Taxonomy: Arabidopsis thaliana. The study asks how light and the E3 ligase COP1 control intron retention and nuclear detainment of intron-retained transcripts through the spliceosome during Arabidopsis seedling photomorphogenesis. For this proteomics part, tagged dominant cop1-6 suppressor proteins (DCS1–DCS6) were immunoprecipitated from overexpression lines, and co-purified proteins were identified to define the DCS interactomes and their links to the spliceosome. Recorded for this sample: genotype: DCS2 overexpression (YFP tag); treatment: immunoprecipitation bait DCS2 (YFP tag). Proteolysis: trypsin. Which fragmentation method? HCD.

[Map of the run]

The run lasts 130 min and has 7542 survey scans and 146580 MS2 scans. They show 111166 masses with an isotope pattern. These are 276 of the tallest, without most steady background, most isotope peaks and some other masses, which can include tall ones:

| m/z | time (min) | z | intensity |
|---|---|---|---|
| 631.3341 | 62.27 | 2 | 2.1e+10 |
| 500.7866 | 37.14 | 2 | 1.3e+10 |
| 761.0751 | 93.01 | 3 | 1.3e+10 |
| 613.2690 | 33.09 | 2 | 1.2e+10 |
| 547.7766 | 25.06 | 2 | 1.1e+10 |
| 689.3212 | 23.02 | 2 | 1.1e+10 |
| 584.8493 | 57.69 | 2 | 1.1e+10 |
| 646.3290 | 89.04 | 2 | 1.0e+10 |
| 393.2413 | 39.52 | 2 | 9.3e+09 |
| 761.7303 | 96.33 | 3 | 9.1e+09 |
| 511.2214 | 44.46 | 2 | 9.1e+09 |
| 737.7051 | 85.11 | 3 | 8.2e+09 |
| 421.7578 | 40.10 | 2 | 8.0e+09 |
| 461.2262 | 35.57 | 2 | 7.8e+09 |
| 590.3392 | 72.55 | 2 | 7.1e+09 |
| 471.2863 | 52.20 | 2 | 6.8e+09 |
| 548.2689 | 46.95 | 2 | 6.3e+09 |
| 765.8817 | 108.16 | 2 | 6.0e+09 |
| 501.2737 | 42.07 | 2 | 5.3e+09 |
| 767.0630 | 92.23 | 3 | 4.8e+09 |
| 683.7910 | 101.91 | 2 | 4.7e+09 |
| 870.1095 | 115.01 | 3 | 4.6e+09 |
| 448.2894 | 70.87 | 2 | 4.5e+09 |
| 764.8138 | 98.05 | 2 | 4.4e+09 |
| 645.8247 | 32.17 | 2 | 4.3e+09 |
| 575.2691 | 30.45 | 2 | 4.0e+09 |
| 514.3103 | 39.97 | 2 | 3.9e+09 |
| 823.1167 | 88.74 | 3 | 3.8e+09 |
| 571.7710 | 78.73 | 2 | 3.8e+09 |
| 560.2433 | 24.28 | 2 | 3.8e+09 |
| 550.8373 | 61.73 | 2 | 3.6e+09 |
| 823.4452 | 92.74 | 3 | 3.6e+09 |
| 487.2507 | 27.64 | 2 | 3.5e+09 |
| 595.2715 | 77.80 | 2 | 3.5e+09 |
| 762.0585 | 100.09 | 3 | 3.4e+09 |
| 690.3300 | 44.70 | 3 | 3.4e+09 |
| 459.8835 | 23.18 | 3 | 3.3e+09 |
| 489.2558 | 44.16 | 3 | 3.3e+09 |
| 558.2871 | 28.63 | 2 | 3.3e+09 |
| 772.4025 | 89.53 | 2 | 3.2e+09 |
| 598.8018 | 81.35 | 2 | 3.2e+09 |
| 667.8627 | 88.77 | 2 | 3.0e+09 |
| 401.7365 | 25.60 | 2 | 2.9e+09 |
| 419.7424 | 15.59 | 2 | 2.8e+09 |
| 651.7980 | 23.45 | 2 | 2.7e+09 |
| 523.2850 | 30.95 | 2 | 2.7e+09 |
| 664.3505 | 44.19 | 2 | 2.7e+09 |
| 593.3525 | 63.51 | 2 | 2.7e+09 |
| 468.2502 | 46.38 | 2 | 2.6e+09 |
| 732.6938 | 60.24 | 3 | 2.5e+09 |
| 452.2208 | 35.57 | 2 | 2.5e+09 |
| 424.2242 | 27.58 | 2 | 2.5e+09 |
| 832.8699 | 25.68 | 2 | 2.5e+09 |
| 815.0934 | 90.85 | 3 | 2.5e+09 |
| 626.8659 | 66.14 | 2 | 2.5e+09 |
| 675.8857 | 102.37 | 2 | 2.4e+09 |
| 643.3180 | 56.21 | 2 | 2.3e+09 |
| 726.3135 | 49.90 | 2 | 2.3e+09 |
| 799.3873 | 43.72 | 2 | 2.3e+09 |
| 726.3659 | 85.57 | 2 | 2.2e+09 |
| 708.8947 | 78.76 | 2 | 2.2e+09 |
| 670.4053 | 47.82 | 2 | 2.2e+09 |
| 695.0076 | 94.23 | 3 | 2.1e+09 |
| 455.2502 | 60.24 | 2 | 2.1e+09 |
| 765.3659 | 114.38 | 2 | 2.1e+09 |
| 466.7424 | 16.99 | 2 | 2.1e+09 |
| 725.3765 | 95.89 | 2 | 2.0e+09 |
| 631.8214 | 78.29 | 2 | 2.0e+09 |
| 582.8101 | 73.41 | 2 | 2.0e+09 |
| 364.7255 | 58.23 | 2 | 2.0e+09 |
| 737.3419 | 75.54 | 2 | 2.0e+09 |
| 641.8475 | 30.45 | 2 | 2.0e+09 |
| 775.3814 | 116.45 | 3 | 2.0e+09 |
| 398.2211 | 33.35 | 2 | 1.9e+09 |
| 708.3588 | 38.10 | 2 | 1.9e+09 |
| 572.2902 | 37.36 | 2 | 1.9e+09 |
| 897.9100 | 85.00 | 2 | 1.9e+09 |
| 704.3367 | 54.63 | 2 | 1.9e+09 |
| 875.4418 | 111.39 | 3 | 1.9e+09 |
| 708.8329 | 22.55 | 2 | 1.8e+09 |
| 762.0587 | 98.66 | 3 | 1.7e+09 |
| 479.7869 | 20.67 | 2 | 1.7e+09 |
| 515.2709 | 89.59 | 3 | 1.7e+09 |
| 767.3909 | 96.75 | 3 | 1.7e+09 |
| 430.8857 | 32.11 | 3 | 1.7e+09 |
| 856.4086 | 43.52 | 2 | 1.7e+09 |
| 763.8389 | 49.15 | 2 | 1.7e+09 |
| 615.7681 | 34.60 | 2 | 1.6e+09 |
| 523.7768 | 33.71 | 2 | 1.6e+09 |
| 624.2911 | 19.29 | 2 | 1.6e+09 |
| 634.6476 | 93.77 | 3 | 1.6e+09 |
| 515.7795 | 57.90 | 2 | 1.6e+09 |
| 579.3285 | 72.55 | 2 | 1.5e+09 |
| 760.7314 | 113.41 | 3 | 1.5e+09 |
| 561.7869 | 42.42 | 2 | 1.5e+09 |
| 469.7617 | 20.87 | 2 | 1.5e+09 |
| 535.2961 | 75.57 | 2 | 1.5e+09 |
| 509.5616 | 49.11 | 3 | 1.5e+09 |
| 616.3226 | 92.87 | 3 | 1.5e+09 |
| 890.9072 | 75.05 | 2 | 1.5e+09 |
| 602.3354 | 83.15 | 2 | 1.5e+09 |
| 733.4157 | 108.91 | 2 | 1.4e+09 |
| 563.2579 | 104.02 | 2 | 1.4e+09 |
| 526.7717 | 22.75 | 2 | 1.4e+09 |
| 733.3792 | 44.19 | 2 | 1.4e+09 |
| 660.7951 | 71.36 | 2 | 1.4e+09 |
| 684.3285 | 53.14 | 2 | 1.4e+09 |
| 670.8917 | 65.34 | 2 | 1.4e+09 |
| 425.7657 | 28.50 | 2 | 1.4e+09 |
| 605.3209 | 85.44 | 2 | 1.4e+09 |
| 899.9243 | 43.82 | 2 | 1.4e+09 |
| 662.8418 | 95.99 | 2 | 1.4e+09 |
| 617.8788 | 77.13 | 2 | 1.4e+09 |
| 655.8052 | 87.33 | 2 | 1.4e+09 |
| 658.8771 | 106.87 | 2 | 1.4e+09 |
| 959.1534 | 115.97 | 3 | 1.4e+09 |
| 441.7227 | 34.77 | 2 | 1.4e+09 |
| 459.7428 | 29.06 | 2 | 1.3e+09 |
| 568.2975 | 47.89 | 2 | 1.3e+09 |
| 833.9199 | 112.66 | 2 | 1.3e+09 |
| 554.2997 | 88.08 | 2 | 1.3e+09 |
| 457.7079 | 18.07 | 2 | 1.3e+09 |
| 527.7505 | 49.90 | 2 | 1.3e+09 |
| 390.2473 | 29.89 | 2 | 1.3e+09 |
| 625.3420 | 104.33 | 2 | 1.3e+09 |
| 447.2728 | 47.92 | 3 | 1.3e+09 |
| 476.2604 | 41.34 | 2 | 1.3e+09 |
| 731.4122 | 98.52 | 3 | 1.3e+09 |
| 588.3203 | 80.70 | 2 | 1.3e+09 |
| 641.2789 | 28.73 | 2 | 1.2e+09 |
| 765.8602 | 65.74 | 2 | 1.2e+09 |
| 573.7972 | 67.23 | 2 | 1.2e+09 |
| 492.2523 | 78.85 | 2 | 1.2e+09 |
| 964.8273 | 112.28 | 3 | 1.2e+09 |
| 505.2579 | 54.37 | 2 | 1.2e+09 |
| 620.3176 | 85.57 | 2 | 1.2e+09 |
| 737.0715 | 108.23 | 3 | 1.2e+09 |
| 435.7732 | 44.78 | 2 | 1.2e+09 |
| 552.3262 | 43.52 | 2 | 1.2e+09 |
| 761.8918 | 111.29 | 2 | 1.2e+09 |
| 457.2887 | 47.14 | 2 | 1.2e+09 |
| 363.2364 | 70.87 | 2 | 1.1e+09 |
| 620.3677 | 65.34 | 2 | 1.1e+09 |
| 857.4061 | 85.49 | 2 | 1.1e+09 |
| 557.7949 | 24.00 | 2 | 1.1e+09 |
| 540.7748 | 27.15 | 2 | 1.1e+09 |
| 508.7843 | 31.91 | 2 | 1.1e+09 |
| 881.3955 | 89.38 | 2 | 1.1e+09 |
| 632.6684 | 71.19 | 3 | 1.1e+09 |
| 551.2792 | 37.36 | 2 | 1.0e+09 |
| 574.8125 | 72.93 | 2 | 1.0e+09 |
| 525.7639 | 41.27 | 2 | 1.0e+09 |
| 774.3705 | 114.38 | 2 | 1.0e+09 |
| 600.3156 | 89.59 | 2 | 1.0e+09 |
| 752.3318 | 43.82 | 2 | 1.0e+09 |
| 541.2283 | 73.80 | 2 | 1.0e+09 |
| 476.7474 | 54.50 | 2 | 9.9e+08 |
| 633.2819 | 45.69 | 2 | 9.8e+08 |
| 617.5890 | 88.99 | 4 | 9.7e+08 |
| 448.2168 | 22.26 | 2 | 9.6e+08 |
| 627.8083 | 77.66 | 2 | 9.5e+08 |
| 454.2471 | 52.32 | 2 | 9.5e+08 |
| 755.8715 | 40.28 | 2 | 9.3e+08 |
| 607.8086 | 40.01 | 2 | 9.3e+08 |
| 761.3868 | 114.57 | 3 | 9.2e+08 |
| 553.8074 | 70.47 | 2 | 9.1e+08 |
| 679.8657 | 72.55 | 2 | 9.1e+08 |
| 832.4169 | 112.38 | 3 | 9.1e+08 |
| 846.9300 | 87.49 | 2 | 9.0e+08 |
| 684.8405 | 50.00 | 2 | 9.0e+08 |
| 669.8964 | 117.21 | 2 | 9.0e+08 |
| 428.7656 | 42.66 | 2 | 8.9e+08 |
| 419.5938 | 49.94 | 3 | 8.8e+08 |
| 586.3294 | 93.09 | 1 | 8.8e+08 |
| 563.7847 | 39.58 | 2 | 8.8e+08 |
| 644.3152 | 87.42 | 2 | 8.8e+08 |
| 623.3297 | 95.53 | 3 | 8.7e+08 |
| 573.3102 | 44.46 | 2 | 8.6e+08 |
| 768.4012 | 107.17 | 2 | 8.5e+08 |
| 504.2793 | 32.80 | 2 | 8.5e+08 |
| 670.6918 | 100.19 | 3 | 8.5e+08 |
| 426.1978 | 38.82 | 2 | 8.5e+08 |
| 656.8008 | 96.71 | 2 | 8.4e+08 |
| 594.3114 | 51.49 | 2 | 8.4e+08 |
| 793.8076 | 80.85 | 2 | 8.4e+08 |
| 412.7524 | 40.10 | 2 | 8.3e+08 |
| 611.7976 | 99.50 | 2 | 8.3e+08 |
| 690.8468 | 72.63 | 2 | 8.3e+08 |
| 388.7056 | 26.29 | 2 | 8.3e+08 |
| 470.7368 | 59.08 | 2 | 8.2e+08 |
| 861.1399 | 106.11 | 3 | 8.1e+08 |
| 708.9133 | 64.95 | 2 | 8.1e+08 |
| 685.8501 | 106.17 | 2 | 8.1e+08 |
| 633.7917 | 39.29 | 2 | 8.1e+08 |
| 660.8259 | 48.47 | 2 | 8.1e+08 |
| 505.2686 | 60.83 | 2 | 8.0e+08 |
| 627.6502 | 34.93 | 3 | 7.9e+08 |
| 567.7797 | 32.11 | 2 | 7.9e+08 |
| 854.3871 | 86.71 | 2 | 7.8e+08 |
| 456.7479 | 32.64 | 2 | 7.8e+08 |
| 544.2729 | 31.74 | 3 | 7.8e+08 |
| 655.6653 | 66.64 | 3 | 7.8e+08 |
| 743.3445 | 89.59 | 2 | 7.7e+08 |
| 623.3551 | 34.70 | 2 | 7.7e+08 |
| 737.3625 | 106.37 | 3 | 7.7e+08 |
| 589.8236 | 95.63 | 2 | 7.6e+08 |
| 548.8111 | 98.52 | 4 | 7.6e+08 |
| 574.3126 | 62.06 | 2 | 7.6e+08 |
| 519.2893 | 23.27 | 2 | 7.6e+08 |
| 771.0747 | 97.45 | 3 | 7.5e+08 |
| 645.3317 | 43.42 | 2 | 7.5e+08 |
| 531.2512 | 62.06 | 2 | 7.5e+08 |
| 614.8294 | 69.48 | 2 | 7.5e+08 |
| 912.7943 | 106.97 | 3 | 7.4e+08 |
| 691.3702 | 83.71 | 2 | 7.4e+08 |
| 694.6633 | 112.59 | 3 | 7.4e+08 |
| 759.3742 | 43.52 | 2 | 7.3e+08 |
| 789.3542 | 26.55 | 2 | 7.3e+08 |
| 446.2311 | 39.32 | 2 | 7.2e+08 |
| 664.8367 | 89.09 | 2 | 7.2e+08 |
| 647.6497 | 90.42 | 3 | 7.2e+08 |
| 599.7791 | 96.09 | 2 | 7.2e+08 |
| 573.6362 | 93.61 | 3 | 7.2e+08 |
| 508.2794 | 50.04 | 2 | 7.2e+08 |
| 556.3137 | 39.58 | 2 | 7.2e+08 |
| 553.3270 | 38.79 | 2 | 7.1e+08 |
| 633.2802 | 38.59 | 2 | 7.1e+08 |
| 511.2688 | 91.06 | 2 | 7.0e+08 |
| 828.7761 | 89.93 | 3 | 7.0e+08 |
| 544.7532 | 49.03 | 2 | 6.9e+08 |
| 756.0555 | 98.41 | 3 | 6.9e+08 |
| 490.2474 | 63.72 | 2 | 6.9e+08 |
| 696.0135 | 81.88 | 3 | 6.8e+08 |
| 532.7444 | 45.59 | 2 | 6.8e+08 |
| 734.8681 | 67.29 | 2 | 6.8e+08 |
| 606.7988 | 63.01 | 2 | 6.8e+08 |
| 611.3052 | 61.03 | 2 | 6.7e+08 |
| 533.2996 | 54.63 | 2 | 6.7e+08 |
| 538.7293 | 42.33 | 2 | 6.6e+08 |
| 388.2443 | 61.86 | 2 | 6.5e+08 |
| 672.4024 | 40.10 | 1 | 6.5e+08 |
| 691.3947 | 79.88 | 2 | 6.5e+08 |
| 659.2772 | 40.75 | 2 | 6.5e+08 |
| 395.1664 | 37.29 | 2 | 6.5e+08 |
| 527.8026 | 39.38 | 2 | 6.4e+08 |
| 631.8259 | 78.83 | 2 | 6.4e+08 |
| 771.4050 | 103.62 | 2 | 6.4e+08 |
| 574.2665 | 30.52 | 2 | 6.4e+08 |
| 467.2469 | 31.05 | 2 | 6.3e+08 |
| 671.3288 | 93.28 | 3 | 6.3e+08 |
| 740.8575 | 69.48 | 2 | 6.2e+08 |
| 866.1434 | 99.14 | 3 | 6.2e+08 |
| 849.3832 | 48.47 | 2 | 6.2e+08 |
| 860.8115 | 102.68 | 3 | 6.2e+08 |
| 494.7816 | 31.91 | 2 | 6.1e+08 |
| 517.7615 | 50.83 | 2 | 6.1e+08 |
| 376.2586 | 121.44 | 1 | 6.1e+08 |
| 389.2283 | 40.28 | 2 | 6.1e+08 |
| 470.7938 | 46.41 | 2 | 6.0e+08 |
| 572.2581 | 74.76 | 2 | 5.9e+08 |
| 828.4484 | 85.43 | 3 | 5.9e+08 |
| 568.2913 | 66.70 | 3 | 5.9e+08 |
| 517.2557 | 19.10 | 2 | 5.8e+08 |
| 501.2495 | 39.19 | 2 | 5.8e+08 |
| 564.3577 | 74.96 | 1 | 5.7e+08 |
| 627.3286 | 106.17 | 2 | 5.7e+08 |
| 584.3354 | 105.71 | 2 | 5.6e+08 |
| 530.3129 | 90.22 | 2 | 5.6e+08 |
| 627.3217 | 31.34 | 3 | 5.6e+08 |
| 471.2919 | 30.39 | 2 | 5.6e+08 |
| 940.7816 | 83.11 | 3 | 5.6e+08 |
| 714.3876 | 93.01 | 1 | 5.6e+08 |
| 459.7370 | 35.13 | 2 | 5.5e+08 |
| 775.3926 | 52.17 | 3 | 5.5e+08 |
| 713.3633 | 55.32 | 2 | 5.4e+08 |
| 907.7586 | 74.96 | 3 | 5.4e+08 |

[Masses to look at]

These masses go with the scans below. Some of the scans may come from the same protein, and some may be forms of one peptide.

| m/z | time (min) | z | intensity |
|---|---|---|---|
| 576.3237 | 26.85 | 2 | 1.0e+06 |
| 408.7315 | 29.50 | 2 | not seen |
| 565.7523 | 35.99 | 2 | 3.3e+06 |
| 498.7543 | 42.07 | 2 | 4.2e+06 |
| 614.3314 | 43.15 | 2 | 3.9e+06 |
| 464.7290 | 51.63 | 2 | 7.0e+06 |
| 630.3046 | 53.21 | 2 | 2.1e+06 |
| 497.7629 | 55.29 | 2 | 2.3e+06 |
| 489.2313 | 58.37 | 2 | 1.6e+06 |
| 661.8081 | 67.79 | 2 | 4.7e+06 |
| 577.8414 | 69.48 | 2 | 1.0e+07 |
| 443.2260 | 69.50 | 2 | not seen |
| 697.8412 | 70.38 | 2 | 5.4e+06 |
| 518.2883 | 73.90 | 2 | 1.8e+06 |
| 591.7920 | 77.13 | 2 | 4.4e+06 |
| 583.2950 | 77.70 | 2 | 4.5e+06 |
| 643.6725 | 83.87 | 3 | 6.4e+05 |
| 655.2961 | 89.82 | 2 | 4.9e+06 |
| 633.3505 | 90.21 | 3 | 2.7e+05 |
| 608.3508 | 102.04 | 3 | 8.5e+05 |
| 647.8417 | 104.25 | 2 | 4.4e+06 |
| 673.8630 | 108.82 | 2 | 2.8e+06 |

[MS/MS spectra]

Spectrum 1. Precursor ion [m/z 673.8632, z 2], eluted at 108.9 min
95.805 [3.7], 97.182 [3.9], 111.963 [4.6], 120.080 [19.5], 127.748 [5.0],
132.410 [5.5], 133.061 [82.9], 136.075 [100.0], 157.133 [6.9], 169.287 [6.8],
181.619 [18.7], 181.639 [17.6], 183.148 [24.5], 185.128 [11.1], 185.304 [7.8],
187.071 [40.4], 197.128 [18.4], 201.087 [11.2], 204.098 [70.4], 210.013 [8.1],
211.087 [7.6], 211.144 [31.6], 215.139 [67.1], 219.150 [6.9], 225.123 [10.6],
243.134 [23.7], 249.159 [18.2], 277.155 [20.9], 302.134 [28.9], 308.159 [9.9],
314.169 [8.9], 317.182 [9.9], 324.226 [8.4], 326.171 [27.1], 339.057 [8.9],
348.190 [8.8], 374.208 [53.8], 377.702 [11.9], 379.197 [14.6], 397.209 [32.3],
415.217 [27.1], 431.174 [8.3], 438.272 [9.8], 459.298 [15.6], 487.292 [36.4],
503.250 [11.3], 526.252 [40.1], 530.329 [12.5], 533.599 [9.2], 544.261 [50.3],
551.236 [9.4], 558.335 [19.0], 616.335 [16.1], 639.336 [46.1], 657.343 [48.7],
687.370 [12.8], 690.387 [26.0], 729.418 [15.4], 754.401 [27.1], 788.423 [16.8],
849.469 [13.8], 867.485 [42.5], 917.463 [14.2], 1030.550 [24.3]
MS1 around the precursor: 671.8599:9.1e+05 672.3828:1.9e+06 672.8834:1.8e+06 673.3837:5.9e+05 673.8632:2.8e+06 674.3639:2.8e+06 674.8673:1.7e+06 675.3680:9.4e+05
Match: EITAELPIYLAN
Estimated probability: 99%
Ion assignments: y_1+ (133.061) | imm(Y) (136.075) | int LA-CO (157.133) | int LP-CO (183.148) | int LA (185.128) | y_2-NH3+ (187.071) | int AE (201.087) | y_2+ (204.098) | int LP (211.144) | a_2+ (215.139) | b_2-H2O+ (225.123) | b_2+ (243.134) | int IY-CO (249.159) | int IY (277.155) | int TAE (302.134) | int AEL (314.169) | y_3+ (317.182) | int LPI (324.226) | b_3-H2O+ (326.171) | int YLA (348.190) | int PIY (374.208) | b_4-H2O+ (397.209) | b_4+ (415.217) | int LPIY (487.292) | b_5-H2O+ (526.252) | b_5+ (544.261) | b_6-H2O+ (639.336) | b_6+ (657.343) | y_6+ (690.387) | b_7+ (754.401) | b_8-H2O+ (849.469) | b_8+ (867.485) | b_9+ (1030.550)

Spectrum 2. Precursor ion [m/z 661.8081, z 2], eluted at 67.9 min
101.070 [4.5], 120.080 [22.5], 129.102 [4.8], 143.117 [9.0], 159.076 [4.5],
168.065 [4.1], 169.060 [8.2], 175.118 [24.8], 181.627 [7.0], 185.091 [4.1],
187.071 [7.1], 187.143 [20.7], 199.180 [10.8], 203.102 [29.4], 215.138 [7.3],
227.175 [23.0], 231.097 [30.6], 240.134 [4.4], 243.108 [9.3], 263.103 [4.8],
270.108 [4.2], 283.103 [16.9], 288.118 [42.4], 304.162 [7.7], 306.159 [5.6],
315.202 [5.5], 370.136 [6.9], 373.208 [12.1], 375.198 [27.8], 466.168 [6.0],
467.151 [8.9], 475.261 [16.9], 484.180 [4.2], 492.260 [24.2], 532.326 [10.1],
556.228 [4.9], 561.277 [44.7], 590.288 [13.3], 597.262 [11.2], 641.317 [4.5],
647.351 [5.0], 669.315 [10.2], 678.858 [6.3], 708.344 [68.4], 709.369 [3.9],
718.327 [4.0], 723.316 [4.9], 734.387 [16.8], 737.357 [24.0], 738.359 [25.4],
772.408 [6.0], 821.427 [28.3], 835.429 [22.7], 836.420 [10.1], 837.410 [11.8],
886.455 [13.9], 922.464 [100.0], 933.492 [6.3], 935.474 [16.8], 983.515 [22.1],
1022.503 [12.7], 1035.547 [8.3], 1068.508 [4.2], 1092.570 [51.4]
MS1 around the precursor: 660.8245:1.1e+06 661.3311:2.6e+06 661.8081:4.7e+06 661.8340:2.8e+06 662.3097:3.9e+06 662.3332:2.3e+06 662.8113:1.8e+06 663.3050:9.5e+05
Match: EGNSNLFWAER
Estimated probability: 99%
Ion assignments: imm(F) (120.080) | a_2+ (159.076) | b_2-H2O+ (169.060) | y_1+ (175.118) | b_2+ (187.071) | b_3-H2O+ (283.103) | y_2+ (304.162) | b_4-H2O+ (370.136) | y_3+ (375.198) | b_5-H2O+ (484.180) | y_4+ (561.277) | b_6-H2O+ (597.262) | y_5+ (708.344) | y_6+ (821.427) | y_7+ (935.474) | y_8+ (1022.503)

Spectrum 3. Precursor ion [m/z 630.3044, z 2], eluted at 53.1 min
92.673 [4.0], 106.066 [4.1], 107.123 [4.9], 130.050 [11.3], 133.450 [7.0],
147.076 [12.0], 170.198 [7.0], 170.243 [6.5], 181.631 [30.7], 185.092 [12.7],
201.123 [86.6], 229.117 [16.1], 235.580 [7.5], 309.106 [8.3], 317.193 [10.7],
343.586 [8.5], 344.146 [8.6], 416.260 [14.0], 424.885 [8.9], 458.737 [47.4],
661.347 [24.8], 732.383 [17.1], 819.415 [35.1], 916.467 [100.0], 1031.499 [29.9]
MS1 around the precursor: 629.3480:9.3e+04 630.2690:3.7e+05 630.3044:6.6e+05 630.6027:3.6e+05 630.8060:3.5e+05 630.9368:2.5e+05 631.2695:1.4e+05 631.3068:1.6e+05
Match: DIDPSANMVAAR
Estimated probability: 99%
Ion assignments: int PS (185.092) | a_2+ (201.123) | b_2+ (229.117) | y_3+ (317.193) | b_3+ (344.146) | y_4+ (416.260) | y_9++ (458.737) | y_6+ (661.347) | y_7+ (732.383) | y_8+ (819.415) | y_9+ (916.467) | y_10+ (1031.499)

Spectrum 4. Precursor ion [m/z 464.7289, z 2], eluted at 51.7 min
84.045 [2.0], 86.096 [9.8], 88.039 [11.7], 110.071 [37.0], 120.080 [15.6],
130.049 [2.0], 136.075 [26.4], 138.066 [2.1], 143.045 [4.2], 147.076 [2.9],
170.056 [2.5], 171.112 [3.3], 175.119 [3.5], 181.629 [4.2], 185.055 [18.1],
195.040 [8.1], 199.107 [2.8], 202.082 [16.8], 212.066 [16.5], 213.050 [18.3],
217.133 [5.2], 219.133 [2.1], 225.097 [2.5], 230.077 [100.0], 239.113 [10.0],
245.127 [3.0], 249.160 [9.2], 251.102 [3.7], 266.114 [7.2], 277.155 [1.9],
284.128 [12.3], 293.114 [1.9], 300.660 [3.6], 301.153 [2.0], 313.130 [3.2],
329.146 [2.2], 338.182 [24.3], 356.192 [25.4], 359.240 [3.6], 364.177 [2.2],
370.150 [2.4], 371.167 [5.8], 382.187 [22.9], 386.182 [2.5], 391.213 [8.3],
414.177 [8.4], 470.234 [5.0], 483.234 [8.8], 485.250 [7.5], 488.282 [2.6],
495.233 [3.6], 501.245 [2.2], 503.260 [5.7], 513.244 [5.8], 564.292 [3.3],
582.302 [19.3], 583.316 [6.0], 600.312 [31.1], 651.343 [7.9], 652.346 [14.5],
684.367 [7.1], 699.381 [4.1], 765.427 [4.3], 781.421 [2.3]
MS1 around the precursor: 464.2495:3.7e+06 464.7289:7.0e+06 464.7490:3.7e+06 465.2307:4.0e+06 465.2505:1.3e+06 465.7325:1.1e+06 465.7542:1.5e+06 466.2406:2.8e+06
Match: DNVPFHTV
Estimated probability: 98%
Ion assignments: a_1+ (88.039) | imm(H) (110.071) | imm(F) (120.080) | a_2+ (202.082) | b_2-H2O+ (212.066) | b_2-NH3+ (213.050) | int PF-CO (217.133) | y_2+ (219.133) | b_2+ (230.077) | int HT (239.113) | int PF (245.127) | y_5++ (300.660) | a_3+ (301.153) | b_3+ (329.146) | y_3-H2O+ (338.182) | y_3+ (356.192) | int PFH (382.187) | int FHT (386.182) | int PFHT (483.234) | y_4-H2O+ (485.250) | y_4+ (503.260) | y_5-H2O+ (582.302) | y_5+ (600.312) | y_6+ (699.381)

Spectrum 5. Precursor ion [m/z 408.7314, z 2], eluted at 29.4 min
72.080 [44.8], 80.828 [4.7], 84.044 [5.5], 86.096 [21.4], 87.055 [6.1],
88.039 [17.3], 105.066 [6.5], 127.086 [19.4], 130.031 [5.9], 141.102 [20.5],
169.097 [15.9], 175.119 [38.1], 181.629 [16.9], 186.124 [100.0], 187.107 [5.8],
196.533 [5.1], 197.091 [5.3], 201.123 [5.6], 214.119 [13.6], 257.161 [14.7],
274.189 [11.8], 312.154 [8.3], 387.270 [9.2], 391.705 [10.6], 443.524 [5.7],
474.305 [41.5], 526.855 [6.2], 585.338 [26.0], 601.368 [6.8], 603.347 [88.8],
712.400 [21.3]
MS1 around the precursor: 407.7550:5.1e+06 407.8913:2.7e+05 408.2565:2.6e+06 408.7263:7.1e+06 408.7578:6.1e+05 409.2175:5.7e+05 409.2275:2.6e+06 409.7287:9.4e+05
Match: NVESIVR
Estimated probability: 99%
Ion assignments: imm(V) (72.080) | imm(E-H2O) (84.044) | imm(L/I) (86.096) | a_1+ (87.055) | y_1+ (175.119) | a_2+ (186.124) | b_2-NH3+ (197.091) | int SI (201.123) | b_2+ (214.119) | y_2-NH3+ (257.161) | y_2+ (274.189) | y_3+ (387.270) | y_4+ (474.305) | y_5-H2O+ (585.338) | y_5+ (603.347)

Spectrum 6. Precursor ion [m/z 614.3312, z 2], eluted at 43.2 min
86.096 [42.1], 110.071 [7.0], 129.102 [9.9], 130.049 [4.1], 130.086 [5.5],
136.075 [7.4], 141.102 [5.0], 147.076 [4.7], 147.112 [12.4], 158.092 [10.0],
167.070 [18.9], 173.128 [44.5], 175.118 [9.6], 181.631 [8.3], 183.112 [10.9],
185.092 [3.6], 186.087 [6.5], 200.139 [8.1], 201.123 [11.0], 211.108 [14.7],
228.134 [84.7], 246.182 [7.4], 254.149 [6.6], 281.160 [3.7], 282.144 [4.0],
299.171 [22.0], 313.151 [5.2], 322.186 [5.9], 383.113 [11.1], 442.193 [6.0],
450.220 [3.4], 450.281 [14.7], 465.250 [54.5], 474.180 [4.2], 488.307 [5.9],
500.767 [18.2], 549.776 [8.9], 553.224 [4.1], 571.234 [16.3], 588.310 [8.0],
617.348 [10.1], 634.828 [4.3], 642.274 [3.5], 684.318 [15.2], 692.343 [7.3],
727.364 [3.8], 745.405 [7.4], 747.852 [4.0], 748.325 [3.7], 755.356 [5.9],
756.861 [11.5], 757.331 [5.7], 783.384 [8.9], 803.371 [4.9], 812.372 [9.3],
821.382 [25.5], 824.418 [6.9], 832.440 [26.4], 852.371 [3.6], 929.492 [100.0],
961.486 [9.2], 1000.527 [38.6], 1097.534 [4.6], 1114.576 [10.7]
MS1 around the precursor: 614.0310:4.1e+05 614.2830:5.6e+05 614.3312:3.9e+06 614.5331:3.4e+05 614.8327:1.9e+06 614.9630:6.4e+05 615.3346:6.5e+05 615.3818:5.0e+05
Match: INAPSQEEIVK
Estimated probability: 99%
Ion assignments: imm(L/I) (86.096) | y_1-H2O+ (129.102) | y_1-NH3+ (130.086) | y_1+ (147.112) | int NA-CO (158.092) | int PS (185.092) | int NA (186.087) | a_2+ (200.139) | b_2-NH3+ (211.108) | b_2+ (228.134) | y_2+ (246.182) | b_3-H2O+ (281.160) | b_3-NH3+ (282.144) | b_3+ (299.171) | int PSQ (313.151) | int PSQE (442.193) | y_8++ (465.250) | int SQEE (474.180) | y_4+ (488.307) | y_9++ (500.767) | int PSQEE (571.234) | y_5+ (617.348) | int PSQEEI (684.318) | y_6+ (745.405) | y_7+ (832.440) | b_8-NH3+ (852.371) | y_8+ (929.492) | y_9+ (1000.527) | y_10+ (1114.576)

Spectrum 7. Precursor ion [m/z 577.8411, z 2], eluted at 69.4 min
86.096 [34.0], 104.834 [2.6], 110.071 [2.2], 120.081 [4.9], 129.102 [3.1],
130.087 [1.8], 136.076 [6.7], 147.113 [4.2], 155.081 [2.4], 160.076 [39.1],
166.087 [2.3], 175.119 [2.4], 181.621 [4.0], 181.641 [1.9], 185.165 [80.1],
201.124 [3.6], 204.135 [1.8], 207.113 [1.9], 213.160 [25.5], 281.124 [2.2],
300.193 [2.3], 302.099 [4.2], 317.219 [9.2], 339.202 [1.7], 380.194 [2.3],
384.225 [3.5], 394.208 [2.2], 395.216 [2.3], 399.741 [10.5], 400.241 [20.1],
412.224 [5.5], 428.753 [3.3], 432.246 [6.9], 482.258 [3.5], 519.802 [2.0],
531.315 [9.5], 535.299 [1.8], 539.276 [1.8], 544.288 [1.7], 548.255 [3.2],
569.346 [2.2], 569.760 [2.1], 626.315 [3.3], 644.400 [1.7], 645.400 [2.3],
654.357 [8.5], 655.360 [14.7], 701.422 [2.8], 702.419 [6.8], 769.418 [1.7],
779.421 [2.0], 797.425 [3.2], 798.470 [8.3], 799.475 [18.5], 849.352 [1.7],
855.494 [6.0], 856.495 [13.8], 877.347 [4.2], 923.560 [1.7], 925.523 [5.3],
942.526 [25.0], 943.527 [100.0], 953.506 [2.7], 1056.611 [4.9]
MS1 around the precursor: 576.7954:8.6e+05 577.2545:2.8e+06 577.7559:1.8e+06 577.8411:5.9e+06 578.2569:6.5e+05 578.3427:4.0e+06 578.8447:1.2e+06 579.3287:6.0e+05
Match: VISGPGIVDGLK
Estimated probability: 99%
Ion assignments: imm(L/I) (86.096) | y_1-H2O+ (129.102) | y_1-NH3+ (130.087) | y_1+ (147.113) | int GP (155.081) | a_2+ (185.165) | int IS (201.124) | b_2+ (213.160) | b_3+ (300.193) | y_3+ (317.219) | b_4-H2O+ (339.202) | y_8++ (399.741) | y_4+ (432.246) | int PGIVD (482.258) | y_5+ (531.315) | y_6+ (644.400) | y_7+ (701.422) | y_8+ (798.470) | y_9+ (855.494) | y_10+ (942.526)

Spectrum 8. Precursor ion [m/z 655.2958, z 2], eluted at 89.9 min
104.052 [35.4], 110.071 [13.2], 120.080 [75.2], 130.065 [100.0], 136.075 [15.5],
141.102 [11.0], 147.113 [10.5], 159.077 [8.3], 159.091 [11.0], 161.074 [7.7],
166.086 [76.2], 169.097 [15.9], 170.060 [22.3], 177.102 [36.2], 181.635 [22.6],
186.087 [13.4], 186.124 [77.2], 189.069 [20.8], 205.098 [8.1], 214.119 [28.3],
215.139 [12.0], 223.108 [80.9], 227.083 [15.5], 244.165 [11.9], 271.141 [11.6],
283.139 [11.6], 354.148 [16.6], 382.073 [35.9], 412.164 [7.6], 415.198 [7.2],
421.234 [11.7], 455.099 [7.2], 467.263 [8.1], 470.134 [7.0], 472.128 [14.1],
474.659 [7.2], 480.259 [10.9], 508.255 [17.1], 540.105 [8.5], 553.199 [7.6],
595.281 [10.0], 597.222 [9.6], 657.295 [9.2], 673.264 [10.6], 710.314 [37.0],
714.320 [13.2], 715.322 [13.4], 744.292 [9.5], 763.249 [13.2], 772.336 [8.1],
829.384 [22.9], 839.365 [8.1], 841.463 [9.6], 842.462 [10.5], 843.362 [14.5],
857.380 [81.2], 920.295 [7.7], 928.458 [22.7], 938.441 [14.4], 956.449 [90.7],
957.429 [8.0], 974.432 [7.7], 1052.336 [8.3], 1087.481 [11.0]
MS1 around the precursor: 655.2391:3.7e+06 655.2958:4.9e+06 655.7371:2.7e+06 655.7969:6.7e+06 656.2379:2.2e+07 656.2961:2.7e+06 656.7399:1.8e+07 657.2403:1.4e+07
Match: IADAHSDFVMGF
Estimated probability: 99%
Ion assignments: imm(M) (104.052) | imm(H) (110.071) | imm(F) (120.080) | int MG-CO (161.074) | y_1+ (166.086) | int MG (189.069) | y_2-H2O+ (205.098) | y_2+ (223.108) | y_3+ (354.148) | a_5+ (480.259) | b_5+ (508.255) | b_6+ (595.281) | b_7+ (710.314) | y_6+ (715.322) | a_8+ (829.384) | b_8-H2O+ (839.365) | b_8+ (857.380) | a_9+ (928.458) | b_9-H2O+ (938.441) | b_9+ (956.449) | b_10+ (1087.481)

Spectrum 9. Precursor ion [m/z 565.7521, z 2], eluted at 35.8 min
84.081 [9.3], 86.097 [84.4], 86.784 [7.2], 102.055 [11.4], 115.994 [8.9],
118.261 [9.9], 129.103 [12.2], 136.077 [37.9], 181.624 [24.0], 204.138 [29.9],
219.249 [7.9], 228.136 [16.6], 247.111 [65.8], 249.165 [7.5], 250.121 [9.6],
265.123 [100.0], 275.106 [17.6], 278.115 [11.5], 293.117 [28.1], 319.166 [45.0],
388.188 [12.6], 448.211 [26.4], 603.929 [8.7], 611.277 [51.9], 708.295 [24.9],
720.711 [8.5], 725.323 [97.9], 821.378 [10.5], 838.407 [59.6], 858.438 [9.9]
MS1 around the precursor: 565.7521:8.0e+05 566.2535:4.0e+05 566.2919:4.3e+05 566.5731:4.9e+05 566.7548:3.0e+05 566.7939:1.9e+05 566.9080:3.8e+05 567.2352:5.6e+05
Match: EYLNYEDGK
Estimated probability: 99%
Ion assignments: imm(K-NH3) (84.081) | imm(L/I) (86.097) | a_1+ (102.055) | y_1-H2O+ (129.103) | imm(Y) (136.077) | y_2+ (204.138) | int LN (228.136) | int NY-CO (250.121) | a_2+ (265.123) | b_2-H2O+ (275.106) | int NY (278.115) | b_2+ (293.117) | y_3+ (319.166) | b_3-H2O+ (388.188) | y_4+ (448.211) | y_5+ (611.277) | y_6-NH3+ (708.295) | y_6+ (725.323) | y_7-NH3+ (821.378) | y_7+ (838.407)

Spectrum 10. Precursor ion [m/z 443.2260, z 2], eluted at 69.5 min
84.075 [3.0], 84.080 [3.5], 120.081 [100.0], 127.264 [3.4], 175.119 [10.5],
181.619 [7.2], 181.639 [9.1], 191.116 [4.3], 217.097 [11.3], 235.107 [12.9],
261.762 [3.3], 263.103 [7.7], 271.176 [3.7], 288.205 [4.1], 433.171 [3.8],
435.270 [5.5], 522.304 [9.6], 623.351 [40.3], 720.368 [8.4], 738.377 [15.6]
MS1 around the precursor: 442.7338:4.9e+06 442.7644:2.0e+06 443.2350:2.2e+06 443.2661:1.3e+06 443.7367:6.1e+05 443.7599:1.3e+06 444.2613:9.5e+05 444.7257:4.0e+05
Match: FDTSFLR
Estimated probability: 99%
Ion assignments: imm(F) (120.081) | y_1+ (175.119) | a_2+ (235.107) | b_2+ (263.103) | y_2-NH3+ (271.176) | y_2+ (288.205) | b_4-H2O+ (433.171) | y_3+ (435.270) | y_4+ (522.304) | y_5+ (623.351) | y_6-H2O+ (720.368) | y_6+ (738.377)

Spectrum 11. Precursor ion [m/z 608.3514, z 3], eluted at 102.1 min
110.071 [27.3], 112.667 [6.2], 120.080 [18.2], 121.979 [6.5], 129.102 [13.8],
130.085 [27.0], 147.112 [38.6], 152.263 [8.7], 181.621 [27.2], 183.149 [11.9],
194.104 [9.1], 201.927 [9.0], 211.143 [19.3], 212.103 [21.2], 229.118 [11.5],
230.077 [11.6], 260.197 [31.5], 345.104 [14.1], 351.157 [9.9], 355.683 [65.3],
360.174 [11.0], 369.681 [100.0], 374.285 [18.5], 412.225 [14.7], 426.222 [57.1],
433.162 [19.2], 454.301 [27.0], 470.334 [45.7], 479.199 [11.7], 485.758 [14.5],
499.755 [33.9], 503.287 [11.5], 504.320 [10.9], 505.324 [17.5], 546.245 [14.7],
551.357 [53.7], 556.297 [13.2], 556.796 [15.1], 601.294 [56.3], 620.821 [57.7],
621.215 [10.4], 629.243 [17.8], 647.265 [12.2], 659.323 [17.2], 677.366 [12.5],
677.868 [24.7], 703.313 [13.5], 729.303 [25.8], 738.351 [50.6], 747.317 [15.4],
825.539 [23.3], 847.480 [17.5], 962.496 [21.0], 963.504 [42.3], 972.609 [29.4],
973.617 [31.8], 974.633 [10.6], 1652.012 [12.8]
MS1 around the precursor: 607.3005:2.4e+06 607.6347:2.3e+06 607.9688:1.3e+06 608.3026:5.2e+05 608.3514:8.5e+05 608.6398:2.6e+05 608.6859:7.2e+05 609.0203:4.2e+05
Match: IRDTDHLFIELPLLK
Estimated probability: 99%
Ion assignments: imm(H) (110.071) | imm(F) (120.080) | y_1-H2O+ (129.102) | y_1-NH3+ (130.085) | y_1+ (147.112) | int LP-CO (183.149) | int LP (211.143) | y_2+ (260.197) | b_6++ (369.681) | b_7++ (426.222) | y_4+ (470.334) | b_8++ (499.755) | int LFIE (503.287) | b_9++ (556.297) | b_9++ 13C (556.796) | b_5+ (601.294) | b_10++ (620.821) | b_11++ (677.366) | b_6+ (738.351) | y_7+ (825.539) | y_8+ (972.609) | y_8+ 13C (973.617)

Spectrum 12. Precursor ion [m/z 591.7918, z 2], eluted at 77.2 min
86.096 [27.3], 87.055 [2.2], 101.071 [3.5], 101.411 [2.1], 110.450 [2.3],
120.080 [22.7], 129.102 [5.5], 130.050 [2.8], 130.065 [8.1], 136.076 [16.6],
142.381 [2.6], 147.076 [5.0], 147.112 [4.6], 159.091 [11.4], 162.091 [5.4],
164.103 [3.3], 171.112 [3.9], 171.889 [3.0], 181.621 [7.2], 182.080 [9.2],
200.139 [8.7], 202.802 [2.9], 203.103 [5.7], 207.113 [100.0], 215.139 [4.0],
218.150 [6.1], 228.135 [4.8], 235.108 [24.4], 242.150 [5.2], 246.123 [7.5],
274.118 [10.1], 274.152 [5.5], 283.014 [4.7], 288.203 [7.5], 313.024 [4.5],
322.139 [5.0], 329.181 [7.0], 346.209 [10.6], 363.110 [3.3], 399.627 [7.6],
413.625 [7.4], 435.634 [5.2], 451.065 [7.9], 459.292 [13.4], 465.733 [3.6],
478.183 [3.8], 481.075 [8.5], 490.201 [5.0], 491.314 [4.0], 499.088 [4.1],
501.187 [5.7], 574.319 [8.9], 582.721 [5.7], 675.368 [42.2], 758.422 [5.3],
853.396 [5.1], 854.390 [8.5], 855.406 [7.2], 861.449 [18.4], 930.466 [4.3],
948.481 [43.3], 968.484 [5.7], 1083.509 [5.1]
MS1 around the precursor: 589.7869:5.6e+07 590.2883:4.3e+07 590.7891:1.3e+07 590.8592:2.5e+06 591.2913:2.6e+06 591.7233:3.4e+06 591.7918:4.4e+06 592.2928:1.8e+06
Match: SFSWTDLQAK
Estimated probability: 99%
Ion assignments: imm(L/I) (86.096) | imm(Q) (101.071) | imm(F) (120.080) | y_1-H2O+ (129.102) | y_1+ (147.112) | imm(W) (159.091) | y_2-H2O+ (200.139) | a_2+ (207.113) | y_2+ (218.150) | b_2+ (235.108) | int LQ (242.150) | int SW-CO (246.123) | int SW (274.118) | b_3+ (322.139) | y_3-NH3+ (329.181) | y_3+ (346.209) | y_4+ (459.292) | y_8-H2O++ (465.733) | y_5+ (574.319) | y_6+ (675.368) | y_7+ (861.449) | y_8-H2O+ (930.466) | y_8+ (948.481)

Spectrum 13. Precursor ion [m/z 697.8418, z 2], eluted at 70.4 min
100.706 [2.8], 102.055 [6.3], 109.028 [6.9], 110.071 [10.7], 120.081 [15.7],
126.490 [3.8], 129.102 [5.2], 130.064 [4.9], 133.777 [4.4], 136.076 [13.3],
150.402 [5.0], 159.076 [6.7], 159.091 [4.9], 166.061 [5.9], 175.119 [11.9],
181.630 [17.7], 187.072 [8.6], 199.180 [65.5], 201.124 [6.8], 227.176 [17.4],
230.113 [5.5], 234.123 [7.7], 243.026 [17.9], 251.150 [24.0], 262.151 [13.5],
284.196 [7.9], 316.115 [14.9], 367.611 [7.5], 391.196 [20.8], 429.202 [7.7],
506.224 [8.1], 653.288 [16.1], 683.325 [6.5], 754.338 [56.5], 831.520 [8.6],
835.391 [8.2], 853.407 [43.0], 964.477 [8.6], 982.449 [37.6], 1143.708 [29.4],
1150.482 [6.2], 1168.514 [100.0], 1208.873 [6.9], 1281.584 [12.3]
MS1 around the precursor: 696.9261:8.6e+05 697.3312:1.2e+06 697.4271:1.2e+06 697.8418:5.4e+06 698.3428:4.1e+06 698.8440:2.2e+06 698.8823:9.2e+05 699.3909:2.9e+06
Match: LLGEEVTFDESR
Estimated probability: 99%
Ion assignments: imm(E) (102.055) | imm(F) (120.081) | int GE-CO (159.076) | y_1+ (175.119) | int GE (187.072) | a_2+ (199.180) | int VT (201.124) | b_2+ (227.176) | y_2+ (262.151) | b_3+ (284.196) | int GEE (316.115) | y_3+ (391.196) | int LGEE (429.202) | y_4+ (506.224) | y_5+ (653.288) | y_6+ (754.338) | y_7-H2O+ (835.391) | y_7+ (853.407) | y_8+ (982.449) | y_10+ (1168.514) | y_11+ (1281.584)

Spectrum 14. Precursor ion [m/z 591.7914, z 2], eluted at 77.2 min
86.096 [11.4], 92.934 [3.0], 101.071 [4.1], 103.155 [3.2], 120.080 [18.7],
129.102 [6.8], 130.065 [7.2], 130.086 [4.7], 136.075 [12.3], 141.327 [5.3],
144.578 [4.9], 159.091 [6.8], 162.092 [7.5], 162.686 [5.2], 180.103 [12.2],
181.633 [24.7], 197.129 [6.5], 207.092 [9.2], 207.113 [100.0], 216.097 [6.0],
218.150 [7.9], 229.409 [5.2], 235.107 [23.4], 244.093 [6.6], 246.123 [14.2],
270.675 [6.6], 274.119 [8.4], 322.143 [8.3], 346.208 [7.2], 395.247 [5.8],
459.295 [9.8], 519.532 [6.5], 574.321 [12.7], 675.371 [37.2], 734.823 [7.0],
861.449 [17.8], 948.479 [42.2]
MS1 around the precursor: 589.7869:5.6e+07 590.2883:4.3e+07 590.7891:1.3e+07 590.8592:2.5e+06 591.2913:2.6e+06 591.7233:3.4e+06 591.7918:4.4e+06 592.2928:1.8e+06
Same precursor as scan 12 and at about the same time. Shared peaks include scan 12's b_3+, y_2+, y_3+, y_4+, y_5+, y_6+, y_7+ and y_8+.
Match: SFSWTDLQAK
Estimated probability: 99%
Ion assignments: imm(L/I) (86.096) | imm(Q) (101.071) | imm(F) (120.080) | y_1-H2O+ (129.102) | y_1-NH3+ (130.086) | imm(W) (159.091) | a_2+ (207.113) | y_2+ (218.150) | b_2+ (235.107) | int SW-CO (246.123) | int SW (274.119) | b_3+ (322.143) | y_3+ (346.208) | y_4+ (459.295) | y_5+ (574.321) | y_6+ (675.371) | y_7+ (861.449) | y_8+ (948.479)

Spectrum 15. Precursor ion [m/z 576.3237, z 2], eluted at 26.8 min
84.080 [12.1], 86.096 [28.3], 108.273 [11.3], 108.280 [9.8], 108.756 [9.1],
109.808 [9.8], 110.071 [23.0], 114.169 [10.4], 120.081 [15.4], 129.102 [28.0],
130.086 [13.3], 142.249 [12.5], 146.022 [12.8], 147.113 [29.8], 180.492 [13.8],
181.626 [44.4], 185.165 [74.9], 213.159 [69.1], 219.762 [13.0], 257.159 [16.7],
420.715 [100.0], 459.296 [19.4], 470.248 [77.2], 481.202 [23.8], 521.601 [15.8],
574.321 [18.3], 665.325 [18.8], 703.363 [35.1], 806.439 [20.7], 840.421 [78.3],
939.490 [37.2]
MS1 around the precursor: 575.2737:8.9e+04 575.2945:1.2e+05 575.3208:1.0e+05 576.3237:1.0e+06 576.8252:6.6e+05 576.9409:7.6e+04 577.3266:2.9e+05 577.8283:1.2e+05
Match: VIVHEDIAQK
Estimated probability: 99%
Ion assignments: imm(K-NH3) (84.080) | imm(L/I) (86.096) | imm(H) (110.071) | y_1-H2O+ (129.102) | y_1-NH3+ (130.086) | y_1+ (147.113) | a_2+ (185.165) | b_2+ (213.159) | y_2-H2O+ (257.159) | y_7++ (420.715) | y_4+ (459.296) | y_8++ (470.248) | int VHED (481.202) | y_5+ (574.321) | y_6+ (703.363) | b_7+ (806.439) | y_7+ (840.421) | y_8+ (939.490)

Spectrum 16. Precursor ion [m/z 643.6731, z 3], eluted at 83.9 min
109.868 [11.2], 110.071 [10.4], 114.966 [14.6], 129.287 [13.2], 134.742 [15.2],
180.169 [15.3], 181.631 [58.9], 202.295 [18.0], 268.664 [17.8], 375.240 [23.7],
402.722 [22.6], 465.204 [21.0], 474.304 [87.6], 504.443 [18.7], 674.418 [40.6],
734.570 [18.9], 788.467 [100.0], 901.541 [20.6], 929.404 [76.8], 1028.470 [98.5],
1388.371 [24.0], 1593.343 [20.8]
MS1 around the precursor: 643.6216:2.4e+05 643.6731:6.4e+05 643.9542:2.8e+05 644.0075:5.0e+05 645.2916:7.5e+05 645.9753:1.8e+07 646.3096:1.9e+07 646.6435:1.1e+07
Match: SVYHPTDEVINSIVISR
Estimated probability: 90%
Ion assignments: imm(H) (110.071) | y_3+ (375.240) | b_8++ (465.204) | y_4+ (474.304) | y_6+ (674.418) | y_7+ (788.467) | y_8+ (901.541) | b_8+ (929.404) | b_9+ (1028.470)

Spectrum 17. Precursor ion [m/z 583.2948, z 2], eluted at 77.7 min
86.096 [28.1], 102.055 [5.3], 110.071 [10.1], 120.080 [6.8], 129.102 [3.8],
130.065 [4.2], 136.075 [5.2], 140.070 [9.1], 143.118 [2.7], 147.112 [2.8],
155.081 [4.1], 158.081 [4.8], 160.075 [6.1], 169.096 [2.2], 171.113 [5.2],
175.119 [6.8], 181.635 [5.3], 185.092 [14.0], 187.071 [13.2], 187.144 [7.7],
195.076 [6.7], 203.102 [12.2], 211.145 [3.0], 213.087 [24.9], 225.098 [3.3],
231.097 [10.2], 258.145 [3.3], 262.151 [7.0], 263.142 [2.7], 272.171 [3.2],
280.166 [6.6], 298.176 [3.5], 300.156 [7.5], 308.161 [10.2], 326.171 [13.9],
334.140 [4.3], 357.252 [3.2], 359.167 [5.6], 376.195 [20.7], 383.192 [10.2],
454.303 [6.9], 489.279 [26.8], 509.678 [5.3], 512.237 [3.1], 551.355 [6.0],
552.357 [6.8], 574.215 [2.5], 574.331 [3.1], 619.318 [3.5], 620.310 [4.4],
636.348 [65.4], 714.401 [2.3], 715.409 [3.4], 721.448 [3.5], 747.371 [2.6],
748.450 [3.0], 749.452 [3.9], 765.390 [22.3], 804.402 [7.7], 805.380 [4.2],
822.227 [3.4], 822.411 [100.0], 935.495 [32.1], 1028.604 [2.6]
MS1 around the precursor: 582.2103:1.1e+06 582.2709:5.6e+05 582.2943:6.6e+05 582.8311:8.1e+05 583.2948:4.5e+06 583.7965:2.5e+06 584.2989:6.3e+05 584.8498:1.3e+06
Match: ETLGEFLNSR
Estimated probability: 99%
Ion assignments: imm(L/I) (86.096) | a_1+ (102.055) | imm(F) (120.080) | int LG-CO (143.118) | int LG (171.113) | y_1+ (175.119) | int GE (187.071) | a_2+ (203.102) | b_2-H2O+ (213.087) | b_2+ (231.097) | y_2+ (262.151) | int LGE (300.156) | b_3-H2O+ (326.171) | int GEF (334.140) | y_3-NH3+ (359.167) | y_3+ (376.195) | y_4+ (489.279) | b_5-H2O+ (512.237) | y_5-NH3+ (619.318) | y_5+ (636.348) | y_6+ (765.390) | y_7-H2O+ (804.402) | y_7-NH3+ (805.380) | y_7+ (822.411) | y_8+ (935.495)

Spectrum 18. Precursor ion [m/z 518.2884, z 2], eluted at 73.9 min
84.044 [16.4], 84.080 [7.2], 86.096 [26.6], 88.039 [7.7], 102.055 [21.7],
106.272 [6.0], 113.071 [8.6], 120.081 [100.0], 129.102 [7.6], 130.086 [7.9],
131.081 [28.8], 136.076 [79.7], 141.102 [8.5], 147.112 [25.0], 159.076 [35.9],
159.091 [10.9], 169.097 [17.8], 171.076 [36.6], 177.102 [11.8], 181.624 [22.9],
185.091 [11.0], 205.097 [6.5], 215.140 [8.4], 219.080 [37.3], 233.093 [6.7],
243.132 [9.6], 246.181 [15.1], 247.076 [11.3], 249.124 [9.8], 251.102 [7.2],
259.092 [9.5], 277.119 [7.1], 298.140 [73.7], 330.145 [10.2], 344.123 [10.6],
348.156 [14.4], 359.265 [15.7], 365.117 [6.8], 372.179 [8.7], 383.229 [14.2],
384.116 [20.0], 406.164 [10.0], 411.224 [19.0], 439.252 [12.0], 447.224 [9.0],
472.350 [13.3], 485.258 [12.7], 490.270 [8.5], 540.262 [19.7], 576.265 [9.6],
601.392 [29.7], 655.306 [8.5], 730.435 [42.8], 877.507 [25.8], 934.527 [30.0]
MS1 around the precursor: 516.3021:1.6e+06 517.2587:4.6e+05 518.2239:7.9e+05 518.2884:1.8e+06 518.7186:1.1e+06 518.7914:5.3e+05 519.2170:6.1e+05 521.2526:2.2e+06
Match: TGFEEILVK
Estimated probability: 99%
Ion assignments: imm(E-H2O) (84.044) | imm(K-NH3) (84.080) | imm(L/I) (86.096) | imm(E) (102.055) | imm(F) (120.081) | y_1-H2O+ (129.102) | y_1-NH3+ (130.086) | a_2+ (131.081) | y_1+ (147.112) | b_2+ (159.076) | y_2+ (246.181) | y_3+ (359.265) | int EEI (372.179) | int FEE (406.164) | y_7++ (439.252) | y_4+ (472.350) | int EEIL (485.258) | y_5+ (601.392) | y_6+ (730.435) | y_7+ (877.507) | y_8+ (934.527)

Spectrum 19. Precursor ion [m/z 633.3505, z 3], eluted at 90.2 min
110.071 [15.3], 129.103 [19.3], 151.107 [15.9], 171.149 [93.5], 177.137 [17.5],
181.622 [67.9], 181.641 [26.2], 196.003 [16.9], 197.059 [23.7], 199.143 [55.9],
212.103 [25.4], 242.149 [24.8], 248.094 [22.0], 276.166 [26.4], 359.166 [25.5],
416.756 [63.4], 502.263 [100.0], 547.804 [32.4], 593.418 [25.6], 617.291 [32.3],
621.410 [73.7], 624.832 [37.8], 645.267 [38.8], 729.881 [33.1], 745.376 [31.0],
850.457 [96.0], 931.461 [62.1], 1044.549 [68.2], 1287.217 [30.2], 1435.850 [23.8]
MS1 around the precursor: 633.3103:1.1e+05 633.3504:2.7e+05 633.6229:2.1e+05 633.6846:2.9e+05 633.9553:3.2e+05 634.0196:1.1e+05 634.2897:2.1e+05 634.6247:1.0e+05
Match: VVLQSDLVLWKDPETR
Estimated probability: 99%
Ion assignments: a_2+ (171.149) | b_2+ (199.143) | int LQ (242.149) | y_2+ (276.166) | y_4+ (502.263) | y_5+ (617.291) | y_12++ (729.881) | y_6+ (745.376) | y_14++ (850.457) | y_7+ (931.461) | y_8+ (1044.549)

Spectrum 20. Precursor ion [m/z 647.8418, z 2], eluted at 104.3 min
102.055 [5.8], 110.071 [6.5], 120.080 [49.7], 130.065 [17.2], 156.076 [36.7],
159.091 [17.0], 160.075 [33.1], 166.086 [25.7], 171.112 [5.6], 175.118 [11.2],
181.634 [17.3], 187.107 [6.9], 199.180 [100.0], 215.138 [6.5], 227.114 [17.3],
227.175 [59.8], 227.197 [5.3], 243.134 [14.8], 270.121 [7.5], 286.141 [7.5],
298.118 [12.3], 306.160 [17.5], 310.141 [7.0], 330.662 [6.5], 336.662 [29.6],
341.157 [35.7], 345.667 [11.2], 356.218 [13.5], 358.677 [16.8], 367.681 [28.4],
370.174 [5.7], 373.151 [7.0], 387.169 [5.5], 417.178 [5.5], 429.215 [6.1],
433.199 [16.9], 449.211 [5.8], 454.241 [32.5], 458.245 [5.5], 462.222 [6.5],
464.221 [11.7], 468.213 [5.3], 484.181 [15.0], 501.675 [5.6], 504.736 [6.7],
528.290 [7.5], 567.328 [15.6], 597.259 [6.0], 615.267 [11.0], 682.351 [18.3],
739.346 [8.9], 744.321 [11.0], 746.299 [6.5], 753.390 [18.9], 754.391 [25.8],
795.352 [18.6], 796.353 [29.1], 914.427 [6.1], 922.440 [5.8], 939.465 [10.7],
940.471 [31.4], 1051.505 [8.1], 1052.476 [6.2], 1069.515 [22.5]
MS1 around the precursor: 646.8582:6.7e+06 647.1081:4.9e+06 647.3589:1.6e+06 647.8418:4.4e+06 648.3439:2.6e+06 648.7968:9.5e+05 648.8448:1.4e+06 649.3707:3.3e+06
Match: ILEWADIINAH
Estimated probability: 99%
Ion assignments: imm(E) (102.055) | imm(H) (110.071) | y_1+ (156.076) | imm(W) (159.091) | a_2+ (199.180) | y_2+ (227.114) | b_2+ (227.175) | y_3+ (341.157) | b_3+ (356.218) | int WAD (373.151) | int EWA (387.169) | int LEW (429.215) | y_4+ (454.241) | y_5+ (567.328) | y_6+ (682.351) | y_7+ (753.390) | y_8-NH3+ (922.440) | y_8+ (939.465)

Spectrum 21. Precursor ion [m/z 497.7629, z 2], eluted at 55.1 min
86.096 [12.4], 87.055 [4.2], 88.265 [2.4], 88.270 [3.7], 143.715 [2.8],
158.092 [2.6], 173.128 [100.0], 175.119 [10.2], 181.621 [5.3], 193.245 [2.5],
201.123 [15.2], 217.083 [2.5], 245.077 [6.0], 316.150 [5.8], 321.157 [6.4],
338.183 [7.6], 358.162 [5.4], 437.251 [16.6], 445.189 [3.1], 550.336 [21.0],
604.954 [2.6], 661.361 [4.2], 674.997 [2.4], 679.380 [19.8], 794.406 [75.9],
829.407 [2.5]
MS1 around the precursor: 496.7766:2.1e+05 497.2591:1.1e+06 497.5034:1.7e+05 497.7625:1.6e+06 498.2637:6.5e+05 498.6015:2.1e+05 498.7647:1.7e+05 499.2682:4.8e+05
Match: SLDEIVYR
Estimated probability: 99%
Ion assignments: imm(L/I) (86.096) | y_1-NH3+ (158.092) | a_2+ (173.128) | y_1+ (175.119) | b_2+ (201.123) | int DE-CO (217.083) | int DE (245.077) | b_3+ (316.150) | y_2-NH3+ (321.157) | y_2+ (338.183) | int LDE (358.162) | y_3+ (437.251) | b_4+ (445.189) | y_4+ (550.336) | y_5-H2O+ (661.361) | y_5+ (679.380) | y_6+ (794.406)

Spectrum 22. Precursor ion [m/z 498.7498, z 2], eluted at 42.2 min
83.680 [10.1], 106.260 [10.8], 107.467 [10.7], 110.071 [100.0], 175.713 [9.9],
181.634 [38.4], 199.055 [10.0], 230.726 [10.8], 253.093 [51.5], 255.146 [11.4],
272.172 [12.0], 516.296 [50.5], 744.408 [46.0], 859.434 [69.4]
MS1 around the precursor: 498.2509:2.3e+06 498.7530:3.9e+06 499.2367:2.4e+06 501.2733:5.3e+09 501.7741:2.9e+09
Match: HDIDLMPR
Estimated probability: 99%
Ion assignments: imm(H) (110.071) | b_2+ (253.093) | y_2-NH3+ (255.146) | y_2+ (272.172) | y_4+ (516.296) | y_6+ (744.408) | y_7+ (859.434)

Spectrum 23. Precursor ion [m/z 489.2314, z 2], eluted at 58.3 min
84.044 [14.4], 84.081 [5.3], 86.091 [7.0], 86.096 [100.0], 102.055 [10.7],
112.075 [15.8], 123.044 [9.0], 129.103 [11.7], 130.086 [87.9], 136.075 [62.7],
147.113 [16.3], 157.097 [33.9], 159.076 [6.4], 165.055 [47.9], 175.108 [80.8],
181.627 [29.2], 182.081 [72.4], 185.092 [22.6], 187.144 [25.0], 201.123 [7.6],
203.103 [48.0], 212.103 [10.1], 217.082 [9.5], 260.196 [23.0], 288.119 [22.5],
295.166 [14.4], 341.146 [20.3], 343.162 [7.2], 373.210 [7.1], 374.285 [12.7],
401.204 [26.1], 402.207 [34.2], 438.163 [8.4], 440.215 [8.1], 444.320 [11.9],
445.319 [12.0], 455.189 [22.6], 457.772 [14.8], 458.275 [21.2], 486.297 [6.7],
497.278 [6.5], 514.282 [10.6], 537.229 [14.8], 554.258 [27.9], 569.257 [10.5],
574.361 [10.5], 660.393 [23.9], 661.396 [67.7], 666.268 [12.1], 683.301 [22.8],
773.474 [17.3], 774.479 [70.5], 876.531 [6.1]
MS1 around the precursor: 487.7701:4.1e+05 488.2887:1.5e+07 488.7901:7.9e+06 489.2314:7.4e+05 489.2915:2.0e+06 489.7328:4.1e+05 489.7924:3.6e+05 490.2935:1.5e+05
Match: NPENVELY
Estimated probability: 99%
Ion assignments: imm(E-H2O) (84.044) | imm(L/I) (86.096) | imm(E) (102.055) | imm(Y) (136.075) | y_1+ (182.081) | b_2+ (212.103) | y_2+ (295.166) | b_3+ (341.146) | int ENV (343.162) | b_4-NH3+ (438.163) | int PENV (440.215) | b_4+ (455.189) | b_5-NH3+ (537.229) | b_5+ (554.258) | int PENVE (569.257) | b_6-NH3+ (666.268) | b_6+ (683.301)

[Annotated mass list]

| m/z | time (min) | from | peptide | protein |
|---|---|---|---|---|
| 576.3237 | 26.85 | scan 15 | VIVHEDIAQK | RFC3 |
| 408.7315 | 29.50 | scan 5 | NVESIVR | PER69 (or a close relative) |
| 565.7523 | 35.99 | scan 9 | EYLNYEDGK | At4g13780 |
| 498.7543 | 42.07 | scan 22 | HDIDLMPR | Amine oxidase domain-containing protein (A0A654FBA2) |
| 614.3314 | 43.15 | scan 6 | INAPSQEEIVK | RFC3 |
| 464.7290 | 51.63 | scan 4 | DNVPFHTV | At4g13780 |
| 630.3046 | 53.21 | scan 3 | DIDPSANMVAAR | NAS4 |
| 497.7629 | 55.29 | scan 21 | SLDEIVYR | TS1 (or a close relative) |
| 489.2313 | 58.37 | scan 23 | NPENVELY | At4g13780 |
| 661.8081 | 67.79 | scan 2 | EGNSNLFWAER | TS1 (or a close relative) |
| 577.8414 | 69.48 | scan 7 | VISGPGIVDGLK | PYRE-F |
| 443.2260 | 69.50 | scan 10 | FDTSFLR | PER69 |
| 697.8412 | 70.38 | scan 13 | LLGEEVTFDESR | Amine oxidase domain-containing protein (A0A654FBA2) |
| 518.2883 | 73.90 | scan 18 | TGFEEILVK | Uncharacterized protein (A0A5S9X4W7) |
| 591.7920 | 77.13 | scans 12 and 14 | SFSWTDLQAK | At4g13780 |
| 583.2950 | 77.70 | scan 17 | ETLGEFLNSR | Amine oxidase domain-containing protein (A0A654FBA2) |
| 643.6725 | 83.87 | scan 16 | SVYHPTDEVINSIVISR | NAS4 |
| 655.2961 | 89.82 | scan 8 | IADAHSDFVMGF | PYRE-F |
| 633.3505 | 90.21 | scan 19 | VVLQSDLVLWKDPETR | PER69 |
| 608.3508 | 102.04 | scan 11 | IRDTDHLFIELPLLK | At4g13780 |
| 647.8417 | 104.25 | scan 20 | ILEWADIINAH | PYRE-F |
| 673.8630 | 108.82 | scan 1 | EITAELPIYLAN | TS1 |

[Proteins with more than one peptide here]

- Scans 1, 2 and 21: 3 peptides of Threonine synthase 1, chloroplastic (TS1, Q9S7B5). These scans cover residues 97-104, 168-178 and 290-301 of its 526 residues. 2 of the peptides could also come from a close relative.
- Scans 3 and 16: 2 peptides of Probable nicotianamine synthase 4 (NAS4, Q9C7X5). These scans cover residues 157-168 and 258-274 of its 324 residues.
- Scans 4, 9, 11, 12, 14 and 23: 5 peptides of Methionine--tRNA ligase, cytoplasmic (At4g13780, Q9SVN5). These scans cover residues 199-213, 297-304, 310-317, 340-348 and 387-396 of its 797 residues.
- Scans 5, 10 and 19: 3 peptides of Peroxidase 69 (PER69, Q96511). These scans cover residues 48-54, 255-261 and 268-283 of its 331 residues. 1 of the peptides could also come from a close relative.
- Scans 6 and 15: 2 peptides of Replication factor C subunit 3 (RFC3, Q8VXX4). These scans cover residues 15-24 and 186-196 of its 354 residues.
- Scans 7, 8 and 20: 3 peptides of Uridine 5'-monophosphate synthase (PYRE-F, Q42586). These scans cover residues 324-346 and 380-391 of its 476 residues.
- Scans 13, 17 and 22: 3 peptides of Amine oxidase domain-containing protein (At3g23530, A0A654FBA2). These scans cover residues 147-156, 277-288 and 304-311 of its 867 residues.